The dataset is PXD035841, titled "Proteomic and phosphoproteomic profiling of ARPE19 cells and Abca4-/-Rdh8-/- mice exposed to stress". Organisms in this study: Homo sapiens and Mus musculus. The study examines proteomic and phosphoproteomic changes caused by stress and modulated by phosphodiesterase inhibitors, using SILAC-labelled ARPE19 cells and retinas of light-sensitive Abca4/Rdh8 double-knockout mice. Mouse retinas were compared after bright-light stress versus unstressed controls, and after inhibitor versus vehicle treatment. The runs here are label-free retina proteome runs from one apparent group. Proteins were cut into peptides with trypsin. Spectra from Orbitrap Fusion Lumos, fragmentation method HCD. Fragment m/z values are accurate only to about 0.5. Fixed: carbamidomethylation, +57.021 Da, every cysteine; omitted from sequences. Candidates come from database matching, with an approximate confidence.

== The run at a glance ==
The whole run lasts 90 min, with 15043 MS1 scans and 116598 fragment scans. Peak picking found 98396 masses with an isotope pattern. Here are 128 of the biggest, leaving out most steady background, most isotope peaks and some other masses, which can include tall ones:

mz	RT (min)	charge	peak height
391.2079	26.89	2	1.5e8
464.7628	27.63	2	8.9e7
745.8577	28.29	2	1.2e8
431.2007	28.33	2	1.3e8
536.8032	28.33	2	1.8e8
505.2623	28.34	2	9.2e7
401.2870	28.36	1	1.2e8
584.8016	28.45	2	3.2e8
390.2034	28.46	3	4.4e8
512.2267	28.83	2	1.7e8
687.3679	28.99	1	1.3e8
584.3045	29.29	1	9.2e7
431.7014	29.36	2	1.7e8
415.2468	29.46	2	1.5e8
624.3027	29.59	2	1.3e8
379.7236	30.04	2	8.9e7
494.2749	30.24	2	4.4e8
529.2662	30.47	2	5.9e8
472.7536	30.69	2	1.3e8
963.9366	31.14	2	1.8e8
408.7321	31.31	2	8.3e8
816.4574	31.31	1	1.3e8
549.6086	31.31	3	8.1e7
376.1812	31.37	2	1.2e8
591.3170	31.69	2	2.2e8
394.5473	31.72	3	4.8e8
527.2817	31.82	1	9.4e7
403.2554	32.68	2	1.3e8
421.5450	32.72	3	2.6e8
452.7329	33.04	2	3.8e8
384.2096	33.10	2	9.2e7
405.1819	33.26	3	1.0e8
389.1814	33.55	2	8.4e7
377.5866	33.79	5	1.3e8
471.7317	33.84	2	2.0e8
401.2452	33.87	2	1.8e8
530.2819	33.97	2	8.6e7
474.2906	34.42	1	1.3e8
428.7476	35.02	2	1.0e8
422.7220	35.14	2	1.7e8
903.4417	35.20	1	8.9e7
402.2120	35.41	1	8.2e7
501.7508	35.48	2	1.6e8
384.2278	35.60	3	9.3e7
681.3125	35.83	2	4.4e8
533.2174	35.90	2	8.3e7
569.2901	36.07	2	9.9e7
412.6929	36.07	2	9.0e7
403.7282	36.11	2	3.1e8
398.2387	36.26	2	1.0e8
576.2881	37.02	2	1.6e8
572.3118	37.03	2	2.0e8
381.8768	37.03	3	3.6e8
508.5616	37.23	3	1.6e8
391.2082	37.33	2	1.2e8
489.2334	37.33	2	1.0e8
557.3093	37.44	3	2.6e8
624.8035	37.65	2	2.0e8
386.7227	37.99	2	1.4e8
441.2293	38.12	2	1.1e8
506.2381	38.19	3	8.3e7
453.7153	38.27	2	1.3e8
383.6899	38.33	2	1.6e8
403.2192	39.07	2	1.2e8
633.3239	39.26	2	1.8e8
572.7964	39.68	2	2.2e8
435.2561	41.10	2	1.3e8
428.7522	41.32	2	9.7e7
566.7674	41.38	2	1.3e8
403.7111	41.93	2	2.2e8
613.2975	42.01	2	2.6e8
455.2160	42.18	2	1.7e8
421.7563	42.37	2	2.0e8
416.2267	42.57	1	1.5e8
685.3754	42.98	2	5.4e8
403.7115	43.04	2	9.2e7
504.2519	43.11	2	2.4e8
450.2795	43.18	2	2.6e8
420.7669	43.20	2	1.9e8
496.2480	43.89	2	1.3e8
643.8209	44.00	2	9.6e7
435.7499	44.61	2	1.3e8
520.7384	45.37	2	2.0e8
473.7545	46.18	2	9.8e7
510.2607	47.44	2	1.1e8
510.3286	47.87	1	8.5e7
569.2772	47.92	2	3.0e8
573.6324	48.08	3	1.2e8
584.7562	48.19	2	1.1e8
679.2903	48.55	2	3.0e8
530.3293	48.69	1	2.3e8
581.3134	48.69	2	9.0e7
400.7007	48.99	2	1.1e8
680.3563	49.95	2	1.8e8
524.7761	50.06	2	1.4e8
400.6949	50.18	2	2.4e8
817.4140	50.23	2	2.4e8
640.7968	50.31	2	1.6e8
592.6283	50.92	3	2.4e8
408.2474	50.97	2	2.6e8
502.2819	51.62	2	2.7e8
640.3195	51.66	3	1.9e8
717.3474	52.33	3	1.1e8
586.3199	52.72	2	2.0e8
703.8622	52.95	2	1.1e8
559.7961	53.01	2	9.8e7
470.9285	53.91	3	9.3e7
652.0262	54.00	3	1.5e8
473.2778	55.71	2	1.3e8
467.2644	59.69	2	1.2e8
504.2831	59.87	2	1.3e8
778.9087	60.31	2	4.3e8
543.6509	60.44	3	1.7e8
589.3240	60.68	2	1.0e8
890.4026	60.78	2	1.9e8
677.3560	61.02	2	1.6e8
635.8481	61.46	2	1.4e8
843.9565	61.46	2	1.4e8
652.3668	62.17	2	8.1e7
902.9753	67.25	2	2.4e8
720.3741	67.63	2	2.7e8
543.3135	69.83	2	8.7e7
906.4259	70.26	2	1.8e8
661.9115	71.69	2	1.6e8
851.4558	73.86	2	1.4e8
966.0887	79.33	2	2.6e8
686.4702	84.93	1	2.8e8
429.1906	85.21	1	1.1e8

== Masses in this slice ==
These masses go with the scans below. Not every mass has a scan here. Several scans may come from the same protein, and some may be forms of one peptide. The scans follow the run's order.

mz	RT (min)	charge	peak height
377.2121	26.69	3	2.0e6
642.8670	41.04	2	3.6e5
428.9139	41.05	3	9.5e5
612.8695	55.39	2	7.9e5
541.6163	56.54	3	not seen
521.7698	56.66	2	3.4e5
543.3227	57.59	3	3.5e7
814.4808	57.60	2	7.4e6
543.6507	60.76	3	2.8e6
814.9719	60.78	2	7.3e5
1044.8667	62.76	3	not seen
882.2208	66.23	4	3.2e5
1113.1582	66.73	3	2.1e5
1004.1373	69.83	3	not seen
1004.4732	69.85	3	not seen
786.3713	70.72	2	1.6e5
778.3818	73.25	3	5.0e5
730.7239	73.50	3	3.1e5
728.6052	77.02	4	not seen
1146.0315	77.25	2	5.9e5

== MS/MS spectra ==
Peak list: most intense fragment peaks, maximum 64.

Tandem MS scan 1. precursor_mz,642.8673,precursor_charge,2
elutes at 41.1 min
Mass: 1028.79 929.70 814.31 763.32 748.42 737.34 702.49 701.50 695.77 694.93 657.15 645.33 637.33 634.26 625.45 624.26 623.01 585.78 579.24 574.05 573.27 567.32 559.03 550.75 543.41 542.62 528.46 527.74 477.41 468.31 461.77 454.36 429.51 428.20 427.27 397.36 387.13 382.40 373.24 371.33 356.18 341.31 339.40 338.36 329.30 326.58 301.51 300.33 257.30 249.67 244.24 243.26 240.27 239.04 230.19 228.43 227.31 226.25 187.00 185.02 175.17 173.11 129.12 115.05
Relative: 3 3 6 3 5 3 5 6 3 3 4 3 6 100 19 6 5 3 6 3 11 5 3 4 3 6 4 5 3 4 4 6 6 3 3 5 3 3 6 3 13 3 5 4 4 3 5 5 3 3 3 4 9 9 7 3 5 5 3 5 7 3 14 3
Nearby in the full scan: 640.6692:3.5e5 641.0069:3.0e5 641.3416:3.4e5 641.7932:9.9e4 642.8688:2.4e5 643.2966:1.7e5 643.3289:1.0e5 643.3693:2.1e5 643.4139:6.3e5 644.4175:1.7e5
Candidates, best first: {"QKVDLQSLPTR": 0.99}
From: Protein dpy-30 homolog (Dpy30, Q99LT0)
Annotation:
y1+ 175.17
b2-H2O+ 239.04
b2+ 257.30
b3+ 356.18
y3+ 373.24
b4-NH3+ 454.36
y4-H2O+ 468.31
b5-NH3+ 567.32
y5+ 573.27
precursor-H2O++ 634.26
y6+ 701.50

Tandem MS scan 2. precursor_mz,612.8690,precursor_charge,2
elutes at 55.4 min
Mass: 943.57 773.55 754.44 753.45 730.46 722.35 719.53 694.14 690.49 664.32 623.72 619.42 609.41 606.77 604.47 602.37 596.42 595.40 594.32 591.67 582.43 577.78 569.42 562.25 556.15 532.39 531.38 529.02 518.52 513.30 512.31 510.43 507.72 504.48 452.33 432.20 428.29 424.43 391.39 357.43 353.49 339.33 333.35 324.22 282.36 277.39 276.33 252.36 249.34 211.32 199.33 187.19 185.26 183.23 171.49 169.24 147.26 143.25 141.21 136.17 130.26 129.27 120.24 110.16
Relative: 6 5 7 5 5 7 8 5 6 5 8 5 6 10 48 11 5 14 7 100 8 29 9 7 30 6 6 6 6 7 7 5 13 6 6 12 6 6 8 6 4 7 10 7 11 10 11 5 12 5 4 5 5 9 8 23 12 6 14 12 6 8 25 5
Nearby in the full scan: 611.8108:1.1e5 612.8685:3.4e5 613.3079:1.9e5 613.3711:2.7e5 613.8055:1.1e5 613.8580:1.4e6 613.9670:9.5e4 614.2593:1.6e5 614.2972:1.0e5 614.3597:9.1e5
Candidates, best first: {"APIGLK[+43.0058]AVVGEK": 0.90}
From: Syntaxin-binding protein 1 (Stxbp1, O08599) (or a close relative)
Annotation:
y1-H2O+ 129.27
a2+ 141.21
y1+ 147.26
b2+ 169.24
y2+ 276.33
b3+ 282.36
y3+ 333.35
b4+ 339.33
a5+ 424.43
b5+ 452.33
y10++ 529.02
y5+ 531.38
y11++ 577.78
y6+ 602.37
y7+ 773.55

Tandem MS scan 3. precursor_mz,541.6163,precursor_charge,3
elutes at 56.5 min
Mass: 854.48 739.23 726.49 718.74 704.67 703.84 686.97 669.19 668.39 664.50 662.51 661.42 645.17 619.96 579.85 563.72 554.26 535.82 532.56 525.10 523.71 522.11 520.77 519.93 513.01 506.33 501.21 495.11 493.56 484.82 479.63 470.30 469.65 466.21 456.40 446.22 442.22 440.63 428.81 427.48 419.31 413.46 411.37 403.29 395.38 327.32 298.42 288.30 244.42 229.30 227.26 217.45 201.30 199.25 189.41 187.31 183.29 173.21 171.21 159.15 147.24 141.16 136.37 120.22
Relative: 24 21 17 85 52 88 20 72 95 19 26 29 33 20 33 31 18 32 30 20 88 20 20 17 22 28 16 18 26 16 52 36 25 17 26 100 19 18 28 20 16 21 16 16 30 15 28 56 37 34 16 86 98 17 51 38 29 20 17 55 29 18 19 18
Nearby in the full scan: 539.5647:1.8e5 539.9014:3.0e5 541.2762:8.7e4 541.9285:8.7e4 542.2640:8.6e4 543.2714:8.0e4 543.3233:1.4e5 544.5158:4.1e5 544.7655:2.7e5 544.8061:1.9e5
Candidates, best first: {"SEAPLTLGQWHDLR": 0.99}
From: Pikachurin (Egflam, Q4VBE4)
Annotation:
W immonium 159.15
a2+ 189.41
b2-H2O+ 199.25
y2+ or b3+ 288.30
y3+ 403.29
y11+++ 446.22
y7++ 456.40
y8++ or y13+++ 513.01
precursor-H2O+++ 535.82
y9++ 563.72
y10++ 619.96
b12++ or y11++ 668.39
y12++ 703.84
y5+ 726.49
y6+ 854.48

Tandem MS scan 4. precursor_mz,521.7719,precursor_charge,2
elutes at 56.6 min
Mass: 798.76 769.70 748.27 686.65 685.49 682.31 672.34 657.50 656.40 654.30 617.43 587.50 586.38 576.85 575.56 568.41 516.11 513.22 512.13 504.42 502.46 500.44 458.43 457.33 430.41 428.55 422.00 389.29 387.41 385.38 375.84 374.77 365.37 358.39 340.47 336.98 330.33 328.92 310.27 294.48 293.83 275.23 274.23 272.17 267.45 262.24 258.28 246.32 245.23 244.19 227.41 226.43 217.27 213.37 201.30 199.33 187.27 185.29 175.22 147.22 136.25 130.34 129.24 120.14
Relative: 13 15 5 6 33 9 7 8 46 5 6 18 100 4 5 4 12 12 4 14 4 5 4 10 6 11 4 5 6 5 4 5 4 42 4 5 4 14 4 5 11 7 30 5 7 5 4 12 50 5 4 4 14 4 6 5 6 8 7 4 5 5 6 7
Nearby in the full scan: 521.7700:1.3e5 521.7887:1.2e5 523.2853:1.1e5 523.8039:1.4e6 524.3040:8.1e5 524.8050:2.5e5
Candidates, best first: {"EDLVEVNPK": 0.99}
From: Plastin-2 (Lcp1, Q61233)
Annotation:
y1-H2O+ 129.24
y1+ 147.22
a2+ 217.27
y2+ 244.19
b2+ 245.23
y5++ 293.83
a3+ 330.33
y3+ 358.39
b4+ or y4+ 457.33
precursor-H2O++ 513.22
y5+ or b5+ 586.38
y6+ 685.49
y6+ isotope 686.65
y7+ 798.76

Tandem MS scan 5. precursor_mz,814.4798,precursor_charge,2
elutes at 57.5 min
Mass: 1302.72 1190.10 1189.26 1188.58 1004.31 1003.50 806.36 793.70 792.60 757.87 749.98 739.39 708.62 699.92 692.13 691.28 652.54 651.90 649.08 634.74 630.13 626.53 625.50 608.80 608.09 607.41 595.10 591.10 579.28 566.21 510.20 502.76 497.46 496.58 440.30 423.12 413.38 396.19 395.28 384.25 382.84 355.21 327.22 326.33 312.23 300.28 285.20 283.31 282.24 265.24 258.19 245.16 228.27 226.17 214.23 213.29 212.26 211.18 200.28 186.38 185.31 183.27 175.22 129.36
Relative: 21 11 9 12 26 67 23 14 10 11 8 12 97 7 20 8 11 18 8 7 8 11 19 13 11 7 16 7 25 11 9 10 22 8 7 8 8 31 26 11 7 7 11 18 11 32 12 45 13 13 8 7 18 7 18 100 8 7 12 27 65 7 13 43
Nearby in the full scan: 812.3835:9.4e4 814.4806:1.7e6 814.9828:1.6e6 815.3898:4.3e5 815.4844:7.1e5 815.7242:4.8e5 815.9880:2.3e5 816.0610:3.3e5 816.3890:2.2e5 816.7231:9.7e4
Candidates, best first: {"LVINGKPITIFQER": 0.99}
From: Glyceraldehyde-3-phosphate dehydrogenase (Gapdh, P16858)
Annotation:
y1+ 175.22
a2+ 185.31
b2+ 213.29
b3+ 326.33
b4+ 440.30
b5+ 497.46
y4+ 579.28
y10++ 595.10
b6-H2O+ 607.41
b6+ 625.50
y11++ 651.90
y12++ 708.62
y6+ 793.70
precursor-NH3++ 806.36
y8+ 1003.50
y8+ isotope 1004.31
y10+ 1188.58
y11+ 1302.72

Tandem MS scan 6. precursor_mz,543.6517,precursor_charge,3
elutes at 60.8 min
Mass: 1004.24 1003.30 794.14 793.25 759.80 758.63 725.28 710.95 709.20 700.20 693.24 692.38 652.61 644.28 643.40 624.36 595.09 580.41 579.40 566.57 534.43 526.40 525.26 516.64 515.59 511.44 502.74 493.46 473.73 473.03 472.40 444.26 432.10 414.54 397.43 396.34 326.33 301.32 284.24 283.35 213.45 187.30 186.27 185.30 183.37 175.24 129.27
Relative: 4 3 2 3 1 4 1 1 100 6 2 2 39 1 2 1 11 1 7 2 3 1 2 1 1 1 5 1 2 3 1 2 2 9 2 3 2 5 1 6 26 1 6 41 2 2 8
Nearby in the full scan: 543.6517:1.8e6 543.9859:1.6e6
Relative to scan 5, the neutral mass is about 0.99 Da heavier. Shared peaks include that scan's b2+, b3+, y4+, y6+ and y10++.
Candidates, best first: {"LVIN[+0.9840]GKPITIFQER": 0.90}
From: Glyceraldehyde-3-phosphate dehydrogenase (Gapdh, P16858)
Annotation:
a2+ 185.30
b2+ 213.45
b3+ 326.33
y3+ 432.10
y12+++ 473.03
y8++ 502.74
y9++ 566.57
y4+ 579.40
y4+ isotope 580.41
y10++ 595.09
y11++ 652.61
y12++ 709.20
y13++ 758.63
y6+ 793.25

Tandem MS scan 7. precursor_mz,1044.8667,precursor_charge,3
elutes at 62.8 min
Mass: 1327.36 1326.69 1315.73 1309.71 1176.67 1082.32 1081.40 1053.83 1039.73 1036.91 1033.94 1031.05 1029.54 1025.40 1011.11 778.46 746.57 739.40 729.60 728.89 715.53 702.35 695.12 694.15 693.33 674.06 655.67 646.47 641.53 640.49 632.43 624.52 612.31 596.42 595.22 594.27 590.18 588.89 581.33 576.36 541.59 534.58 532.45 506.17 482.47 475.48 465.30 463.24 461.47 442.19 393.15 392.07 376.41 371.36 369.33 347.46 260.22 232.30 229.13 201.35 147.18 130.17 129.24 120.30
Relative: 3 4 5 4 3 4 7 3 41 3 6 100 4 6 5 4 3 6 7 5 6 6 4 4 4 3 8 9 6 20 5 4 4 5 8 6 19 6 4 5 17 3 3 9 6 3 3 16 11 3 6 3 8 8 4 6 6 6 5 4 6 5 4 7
Candidates, best first: {"RVIISAPSADAPMFVMGVNHEK[+43.0058]YDNSLK": 0.85}
From: Glyceraldehyde-3-phosphate dehydrogenase (Gapdh, P16858)
Annotation:
F immonium 120.30
y1-NH3+ 130.17
y1+ 147.18
y2+ 260.22
y3+ 347.46
b3+ 369.33
y4+ 461.47
b4+ 482.47
b10++ 506.17
b11++ or a5+ 541.59
y5+ 576.36
b12++ 590.18
b6+ 640.49
b6+ isotope 641.53
b13++ 655.67
y6+ 739.40
b15++ 778.46
y8+ 1039.73
y9+ 1176.67
b13+ 1309.71

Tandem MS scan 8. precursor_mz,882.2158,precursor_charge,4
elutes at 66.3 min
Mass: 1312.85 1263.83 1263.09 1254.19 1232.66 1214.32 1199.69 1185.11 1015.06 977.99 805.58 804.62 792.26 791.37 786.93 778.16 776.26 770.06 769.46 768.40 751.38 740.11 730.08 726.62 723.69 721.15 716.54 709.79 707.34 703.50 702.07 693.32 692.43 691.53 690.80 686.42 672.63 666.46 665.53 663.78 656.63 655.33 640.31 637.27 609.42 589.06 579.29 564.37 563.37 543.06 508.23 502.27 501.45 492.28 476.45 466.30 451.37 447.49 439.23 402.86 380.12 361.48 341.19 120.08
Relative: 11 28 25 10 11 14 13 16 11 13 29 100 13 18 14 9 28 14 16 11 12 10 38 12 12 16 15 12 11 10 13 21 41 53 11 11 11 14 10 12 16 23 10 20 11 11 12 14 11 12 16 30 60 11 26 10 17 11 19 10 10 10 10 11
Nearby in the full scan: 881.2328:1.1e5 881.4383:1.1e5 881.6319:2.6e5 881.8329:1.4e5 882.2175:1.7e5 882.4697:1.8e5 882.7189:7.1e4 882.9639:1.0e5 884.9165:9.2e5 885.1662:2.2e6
Candidates, best first: {"LIQHAQIPPEDSEIITNM[+15.9949]AHLGVPIVTDSTLR as its M+1 isotope": 0.65, "LIQHAQIPPEDSEIITN[+0.9840]M[+15.9949]AHLGVPIVTDSTLR": 0.25}
From: Syntaxin-binding protein 1 (Stxbp1, O08599)
Annotation for the leading candidate:
b7++ 402.86
b8++ 451.37
y4+ 476.45
y9++ 501.45
b5+ 563.37
b10++ 564.37
b12++ 665.53
b6+ 691.53
y6+ 692.43
y6+ isotope 693.32
b13++ 730.08
y14++ 740.11
b7+ 804.62
b7+ isotope 805.58
y18++ 977.99
y22++ 1199.69
b23++ 1263.09
y24++ or b12-NH3+ 1312.85

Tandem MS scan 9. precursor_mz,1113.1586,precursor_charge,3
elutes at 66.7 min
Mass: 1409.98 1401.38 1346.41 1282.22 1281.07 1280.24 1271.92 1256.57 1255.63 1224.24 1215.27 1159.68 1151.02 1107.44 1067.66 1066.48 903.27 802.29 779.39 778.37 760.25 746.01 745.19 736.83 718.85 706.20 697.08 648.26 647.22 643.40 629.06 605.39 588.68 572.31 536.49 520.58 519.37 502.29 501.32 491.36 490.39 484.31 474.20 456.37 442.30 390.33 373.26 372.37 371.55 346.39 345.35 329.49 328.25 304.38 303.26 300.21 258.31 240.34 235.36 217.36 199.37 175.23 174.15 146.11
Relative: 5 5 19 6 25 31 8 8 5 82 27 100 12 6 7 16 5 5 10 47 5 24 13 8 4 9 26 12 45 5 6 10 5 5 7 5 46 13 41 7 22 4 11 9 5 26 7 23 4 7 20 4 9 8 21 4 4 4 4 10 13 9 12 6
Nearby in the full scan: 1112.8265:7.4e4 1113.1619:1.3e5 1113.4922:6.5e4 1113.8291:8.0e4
Candidates, best first: {"[+43.0058]-MESEQMLEGQTQVAENPHSEYGLTDSVER": 0.35}
From: Protein dpy-30 homolog (Dpy30, Q99LT0), if the peptide is right
Annotation:
y5++ 303.26
b6++ 390.33
y4+ 490.39
y4+ isotope 491.36
y5+ 605.39
y12++ 697.08
y6+ 706.20
y19++ 1066.48
precursor-H2O+++ 1107.44
y11+ 1255.63
y23++ 1280.24
y25++ 1409.98

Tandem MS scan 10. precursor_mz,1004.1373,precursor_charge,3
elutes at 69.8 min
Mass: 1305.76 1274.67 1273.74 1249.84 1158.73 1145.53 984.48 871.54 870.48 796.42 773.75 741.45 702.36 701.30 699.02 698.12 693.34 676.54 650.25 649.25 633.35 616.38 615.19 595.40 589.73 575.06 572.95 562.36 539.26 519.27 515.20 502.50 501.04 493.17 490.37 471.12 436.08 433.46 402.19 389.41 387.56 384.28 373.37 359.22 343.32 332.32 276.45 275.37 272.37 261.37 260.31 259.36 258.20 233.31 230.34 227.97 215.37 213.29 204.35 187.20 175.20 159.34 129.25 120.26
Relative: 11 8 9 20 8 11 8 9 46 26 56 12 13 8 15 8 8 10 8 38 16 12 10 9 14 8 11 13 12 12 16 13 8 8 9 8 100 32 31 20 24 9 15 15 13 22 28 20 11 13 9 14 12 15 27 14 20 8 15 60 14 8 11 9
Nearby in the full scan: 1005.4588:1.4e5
Candidates, best first: {"EEMQDAHVILNDITQECNPPSSLITR": 0.90}
From: Integrin-linked kinase-associated serine/threonine phosphatase 2C (Ilkap, Q8R0F6)
Annotation:
y1+ 175.20
y2-H2O+ 258.20
b2+ or y2-NH3+ 259.36
y2+ 276.45
y7++ 387.56
y3+ 389.41
y8++ 436.08
b8++ 471.12
a4+ 490.37
y9++ 493.17
y4+ 502.50
y10++ 572.95
y5+ 589.73
b5-NH3+ 616.38
b5+ 633.35
y6+ 676.54
y7+ 773.75
y8+ 870.48
y8+ isotope 871.54
y9+ 984.48
y11+ 1273.74
y11+ isotope 1274.67

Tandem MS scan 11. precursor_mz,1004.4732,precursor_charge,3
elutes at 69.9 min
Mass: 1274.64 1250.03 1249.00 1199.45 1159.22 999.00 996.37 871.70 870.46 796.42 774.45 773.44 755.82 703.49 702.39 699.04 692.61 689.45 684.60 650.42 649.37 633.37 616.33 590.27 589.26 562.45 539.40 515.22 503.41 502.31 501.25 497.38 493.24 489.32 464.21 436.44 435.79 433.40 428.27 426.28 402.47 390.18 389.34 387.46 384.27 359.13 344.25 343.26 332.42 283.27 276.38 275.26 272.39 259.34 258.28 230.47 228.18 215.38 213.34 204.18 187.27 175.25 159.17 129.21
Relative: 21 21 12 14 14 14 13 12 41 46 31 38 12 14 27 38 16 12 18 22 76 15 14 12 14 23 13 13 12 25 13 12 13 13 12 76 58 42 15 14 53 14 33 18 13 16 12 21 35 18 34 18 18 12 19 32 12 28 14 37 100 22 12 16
Compared with scan 10, this peptide measures about 1.01 Da heavier. Shared peaks include that scan's y2+, y3+, y4+, y5+, y7+, y7++, y8+ and y8++.
Candidates, best first: {"EEMQDAHVILNDITQECN[+0.9840]PPSSLITR": 0.60, "EEMQDAHVILN[+0.9840]DITQECNPPSSLITR": 0.10, "EEMQ[+0.9840]DAHVILNDITQECNPPSSLITR": 0.10}
The site of the modification is ambiguous.
From: Integrin-linked kinase-associated serine/threonine phosphatase 2C (Ilkap, Q8R0F6)
Annotation for the leading candidate:
y1+ 175.25
y2-H2O+ 258.28
y2+ 276.38
y7++ 387.46
y3+ 389.34
y8++ 435.79
b4-NH3+ 501.25
y4+ 502.31
y5+ 589.26
b5+ 633.37
y7+ 773.44
b14-H2O++ 796.42
y8+ 870.46
y11+ 1274.64

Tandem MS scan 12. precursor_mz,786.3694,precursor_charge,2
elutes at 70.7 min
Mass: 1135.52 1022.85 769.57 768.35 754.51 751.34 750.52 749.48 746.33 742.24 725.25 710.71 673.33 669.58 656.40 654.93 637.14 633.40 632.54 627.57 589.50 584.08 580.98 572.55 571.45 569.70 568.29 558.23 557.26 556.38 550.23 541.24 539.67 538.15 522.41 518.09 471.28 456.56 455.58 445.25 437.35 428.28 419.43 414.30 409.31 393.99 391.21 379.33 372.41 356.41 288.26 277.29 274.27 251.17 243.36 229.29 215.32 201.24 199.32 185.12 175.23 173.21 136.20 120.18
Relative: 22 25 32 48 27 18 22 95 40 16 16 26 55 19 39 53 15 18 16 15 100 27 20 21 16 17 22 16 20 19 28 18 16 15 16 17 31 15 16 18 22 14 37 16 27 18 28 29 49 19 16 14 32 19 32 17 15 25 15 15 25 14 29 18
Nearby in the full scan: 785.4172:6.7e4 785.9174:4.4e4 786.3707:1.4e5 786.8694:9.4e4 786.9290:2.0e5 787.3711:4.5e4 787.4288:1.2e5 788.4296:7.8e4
Candidates, best first: {"ADSYICLCPLGFR": 0.99}
From: Pikachurin (Egflam, Q4VBE4)
Annotation:
F immonium 120.18
Y immonium 136.20
y1+ 175.23
b3+ 274.27
y3+ 379.33
a4+ 409.31
b4+ 437.35
a5+ 522.41
y5-H2O+ 571.45
y5+ 589.50
y6+ 749.48
y6+ isotope 750.52

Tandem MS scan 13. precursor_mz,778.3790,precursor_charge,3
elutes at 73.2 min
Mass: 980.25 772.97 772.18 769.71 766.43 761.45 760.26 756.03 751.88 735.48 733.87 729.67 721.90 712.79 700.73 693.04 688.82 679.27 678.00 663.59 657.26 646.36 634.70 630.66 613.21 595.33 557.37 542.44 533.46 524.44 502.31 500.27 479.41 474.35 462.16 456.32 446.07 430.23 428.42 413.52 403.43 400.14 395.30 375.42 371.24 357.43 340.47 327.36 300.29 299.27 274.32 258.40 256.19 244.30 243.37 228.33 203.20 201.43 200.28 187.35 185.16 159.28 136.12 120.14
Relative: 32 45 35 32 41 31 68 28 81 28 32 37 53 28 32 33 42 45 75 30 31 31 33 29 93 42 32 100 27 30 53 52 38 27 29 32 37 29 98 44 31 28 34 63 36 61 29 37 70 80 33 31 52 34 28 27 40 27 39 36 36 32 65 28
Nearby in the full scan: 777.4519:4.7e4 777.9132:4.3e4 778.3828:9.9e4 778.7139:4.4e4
Candidates, best first: {"DSATAQ[+0.9840]AWFSAIHSNAGDLLTR": 0.50, "DSATAQAWFSAIHSN[+0.9840]AGDLLTR": 0.30, "DSATAQAWFSAIHSNAGDLLTR as its M+1 isotope": 0.10}
From: Beta-1-syntrophin (Sntb1, Q99L88)
Annotation for the leading candidate:
F immonium 120.14
W immonium 159.28
b2+ 203.20
y8++ 430.23
y4+ 502.31
y12++ 634.70
b7+ 646.36
y13++ 678.00
y14++ 751.88
y18++ 980.25

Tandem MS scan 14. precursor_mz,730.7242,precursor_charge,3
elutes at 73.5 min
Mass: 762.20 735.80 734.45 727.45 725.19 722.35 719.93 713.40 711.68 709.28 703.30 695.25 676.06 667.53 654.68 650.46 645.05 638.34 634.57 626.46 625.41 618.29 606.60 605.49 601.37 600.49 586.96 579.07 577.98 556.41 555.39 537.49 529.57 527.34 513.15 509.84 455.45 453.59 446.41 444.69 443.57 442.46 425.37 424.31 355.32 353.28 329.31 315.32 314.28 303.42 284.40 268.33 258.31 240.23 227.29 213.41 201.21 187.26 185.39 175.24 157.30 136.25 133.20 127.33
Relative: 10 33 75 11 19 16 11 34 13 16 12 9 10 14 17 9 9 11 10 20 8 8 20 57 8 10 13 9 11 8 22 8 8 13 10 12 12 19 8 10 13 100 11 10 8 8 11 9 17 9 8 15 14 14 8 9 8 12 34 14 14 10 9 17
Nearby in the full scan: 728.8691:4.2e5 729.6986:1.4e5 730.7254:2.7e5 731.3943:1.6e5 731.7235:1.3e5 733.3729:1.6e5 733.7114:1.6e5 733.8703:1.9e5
Candidates, best first: {"LAEQIATLCATLK[+43.0058]EYPAVR": 0.90}
From: Syntaxin-binding protein 1 (Stxbp1, O08599)
Annotation:
Y immonium 136.25
y1+ 175.24
b2+ 185.39
b3+ 314.28
b4-H2O+ or y4-H2O+ 424.31
y4-NH3+ or b4-NH3+ 425.37
y4+ 442.46
y4+ isotope 443.57
b5+ 555.39
b5+ isotope 556.41
b11++ or y10-H2O++ 586.96
y5+ 605.49
y5+ isotope 606.60
b6+ 626.46
y11++ 676.06
b7+ 727.45
y6+ 734.45

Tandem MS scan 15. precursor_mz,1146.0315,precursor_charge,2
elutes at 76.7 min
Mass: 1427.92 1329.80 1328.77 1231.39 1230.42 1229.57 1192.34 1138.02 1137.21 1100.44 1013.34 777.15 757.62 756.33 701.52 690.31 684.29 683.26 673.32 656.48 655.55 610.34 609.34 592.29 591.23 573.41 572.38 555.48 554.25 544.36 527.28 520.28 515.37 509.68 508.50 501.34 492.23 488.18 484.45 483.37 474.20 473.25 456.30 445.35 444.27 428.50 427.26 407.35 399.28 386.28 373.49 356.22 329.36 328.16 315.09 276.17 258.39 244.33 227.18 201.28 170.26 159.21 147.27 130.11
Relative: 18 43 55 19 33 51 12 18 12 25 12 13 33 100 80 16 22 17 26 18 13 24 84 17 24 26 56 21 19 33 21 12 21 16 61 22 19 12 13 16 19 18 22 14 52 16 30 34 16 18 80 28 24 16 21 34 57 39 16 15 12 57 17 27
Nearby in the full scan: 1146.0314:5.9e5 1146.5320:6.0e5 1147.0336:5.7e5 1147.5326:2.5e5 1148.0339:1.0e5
Candidates, best first: {"WGEAGAEYVVESTGVFTTMEK": 0.99}
From: Glyceraldehyde-3-phosphate dehydrogenase (Gapdh, P16858)
Annotation:
y1-NH3+ 130.11
y1+ 147.27
b2+ 244.33
y2+ 276.17
b3+ 373.49
y3+ 407.35
b4+ 444.27
b4+ isotope 445.35
a5+ 473.25
b5-H2O+ 483.37
b5+ 501.34
y4+ 508.50
y4+ isotope 509.68
a6+ 544.36
b6-H2O+ 554.25
b6+ 572.38
b6+ isotope 573.41
y5+ 609.34
y5+ isotope 610.34
a7+ 673.32
b7-H2O+ 683.26
b7+ 701.52
y6+ 756.33
y10+ 1100.44
precursor-H2O++ 1137.21
y11+ 1229.57
y11+ isotope 1230.42
y12+ 1328.77
y12+ isotope 1329.80
y13+ 1427.92

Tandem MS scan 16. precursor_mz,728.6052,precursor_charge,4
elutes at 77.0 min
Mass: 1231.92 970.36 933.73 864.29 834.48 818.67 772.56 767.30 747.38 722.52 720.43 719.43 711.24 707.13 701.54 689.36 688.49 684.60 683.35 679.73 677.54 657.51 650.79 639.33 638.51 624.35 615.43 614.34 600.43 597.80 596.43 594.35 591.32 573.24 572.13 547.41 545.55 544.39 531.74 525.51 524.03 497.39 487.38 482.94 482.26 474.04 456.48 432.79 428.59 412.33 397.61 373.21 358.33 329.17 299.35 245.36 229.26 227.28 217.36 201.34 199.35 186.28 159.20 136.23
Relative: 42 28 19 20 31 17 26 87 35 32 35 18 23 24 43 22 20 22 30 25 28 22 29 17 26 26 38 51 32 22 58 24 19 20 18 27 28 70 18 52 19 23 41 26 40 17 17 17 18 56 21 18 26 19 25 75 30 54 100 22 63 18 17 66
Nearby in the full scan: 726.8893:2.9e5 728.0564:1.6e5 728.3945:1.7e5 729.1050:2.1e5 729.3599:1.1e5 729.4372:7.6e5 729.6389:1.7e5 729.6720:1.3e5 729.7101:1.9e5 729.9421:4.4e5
Compared with scan 15, this peptide measures about 620.34 Da heavier. The peaks in common include scan 15's b3+ and b7+. Shifted by that mass: scan 15's b2+ to 864.29 (b8+ here).
Candidates, best first: {"WGEAGAEYVVESTGVFTTMEK[+43.0058]AGAHLK": 0.70}
From: Glyceraldehyde-3-phosphate dehydrogenase (Gapdh, P16858), if the peptide is right
Annotation:
Y immonium 136.23
W immonium 159.20
y3++ 199.35
b3+ 373.21
y3+ 397.61
y5+ 525.51
y6+ 596.43
y18+++ 650.79
b7-H2O+ 683.35
b7+ 701.54
y14++ 767.30
b8+ 864.29

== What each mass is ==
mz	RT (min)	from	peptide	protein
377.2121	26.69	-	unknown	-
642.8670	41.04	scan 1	QKVDLQSLPTR	Dpy30
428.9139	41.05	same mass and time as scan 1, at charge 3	QKVDLQSLPTR	Dpy30
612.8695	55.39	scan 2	APIGLK[+43.0058]AVVGEK	Stxbp1 (or a close relative)
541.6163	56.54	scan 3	SEAPLTLGQWHDLR	Egflam
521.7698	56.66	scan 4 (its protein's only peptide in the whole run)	EDLVEVNPK	Lcp1 (rests on one peptide)
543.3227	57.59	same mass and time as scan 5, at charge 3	LVINGKPITIFQER	Gapdh
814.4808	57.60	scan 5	LVINGKPITIFQER	Gapdh
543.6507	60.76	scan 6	LVIN[+0.9840]GKPITIFQER	Gapdh
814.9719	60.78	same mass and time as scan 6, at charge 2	LVIN[+0.9840]GKPITIFQER	Gapdh
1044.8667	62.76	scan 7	RVIISAPSADAPMFVMGVNHEK[+43.0058]YDNSLK	Gapdh
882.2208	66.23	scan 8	LIQHAQIPPEDSEIITNM[+15.9949]AHLGVPIVTDSTLR as its M+1 isotope (modification uncertain)	Stxbp1
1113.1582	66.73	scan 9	[+43.0058]-MESEQMLEGQTQVAENPHSEYGLTDSVER (only a guess)	Dpy30, if the peptide is right
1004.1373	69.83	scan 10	EEMQDAHVILNDITQECNPPSSLITR	Ilkap
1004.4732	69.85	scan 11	EEMQDAHVILNDITQECN[+0.9840]PPSSLITR (site uncertain)	Ilkap
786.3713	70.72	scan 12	ADSYICLCPLGFR	Egflam
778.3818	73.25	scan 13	DSATAQ[+0.9840]AWFSAIHSNAGDLLTR (modification uncertain)	Sntb1
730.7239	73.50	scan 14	LAEQIATLCATLK[+43.0058]EYPAVR	Stxbp1
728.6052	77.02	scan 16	WGEAGAEYVVESTGVFTTMEK[+43.0058]AGAHLK (uncertain)	Gapdh, if the peptide is right
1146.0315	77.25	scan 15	WGEAGAEYVVESTGVFTTMEK	Gapdh

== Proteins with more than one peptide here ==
- Scans 2, 8 and 14: 3 peptides of Syntaxin-binding protein 1 (Stxbp1, O08599). These scans cover residues 2-13, 172-190 and 426-457 of its 594 residues. 1 of the peptides could also come from a close relative.
- Scans 3 and 12: 2 peptides of Pikachurin (Egflam, Q4VBE4). These scans cover residues 585-597 and 686-699 of its 1017 residues.
- Scans 5, 6, 7 and 15: 3 peptides of Glyceraldehyde-3-phosphate dehydrogenase (Gapdh, P16858). These scans cover residues 65-78, 85-105 and 116-143 of its 333 residues. Scan 16 may belong here too.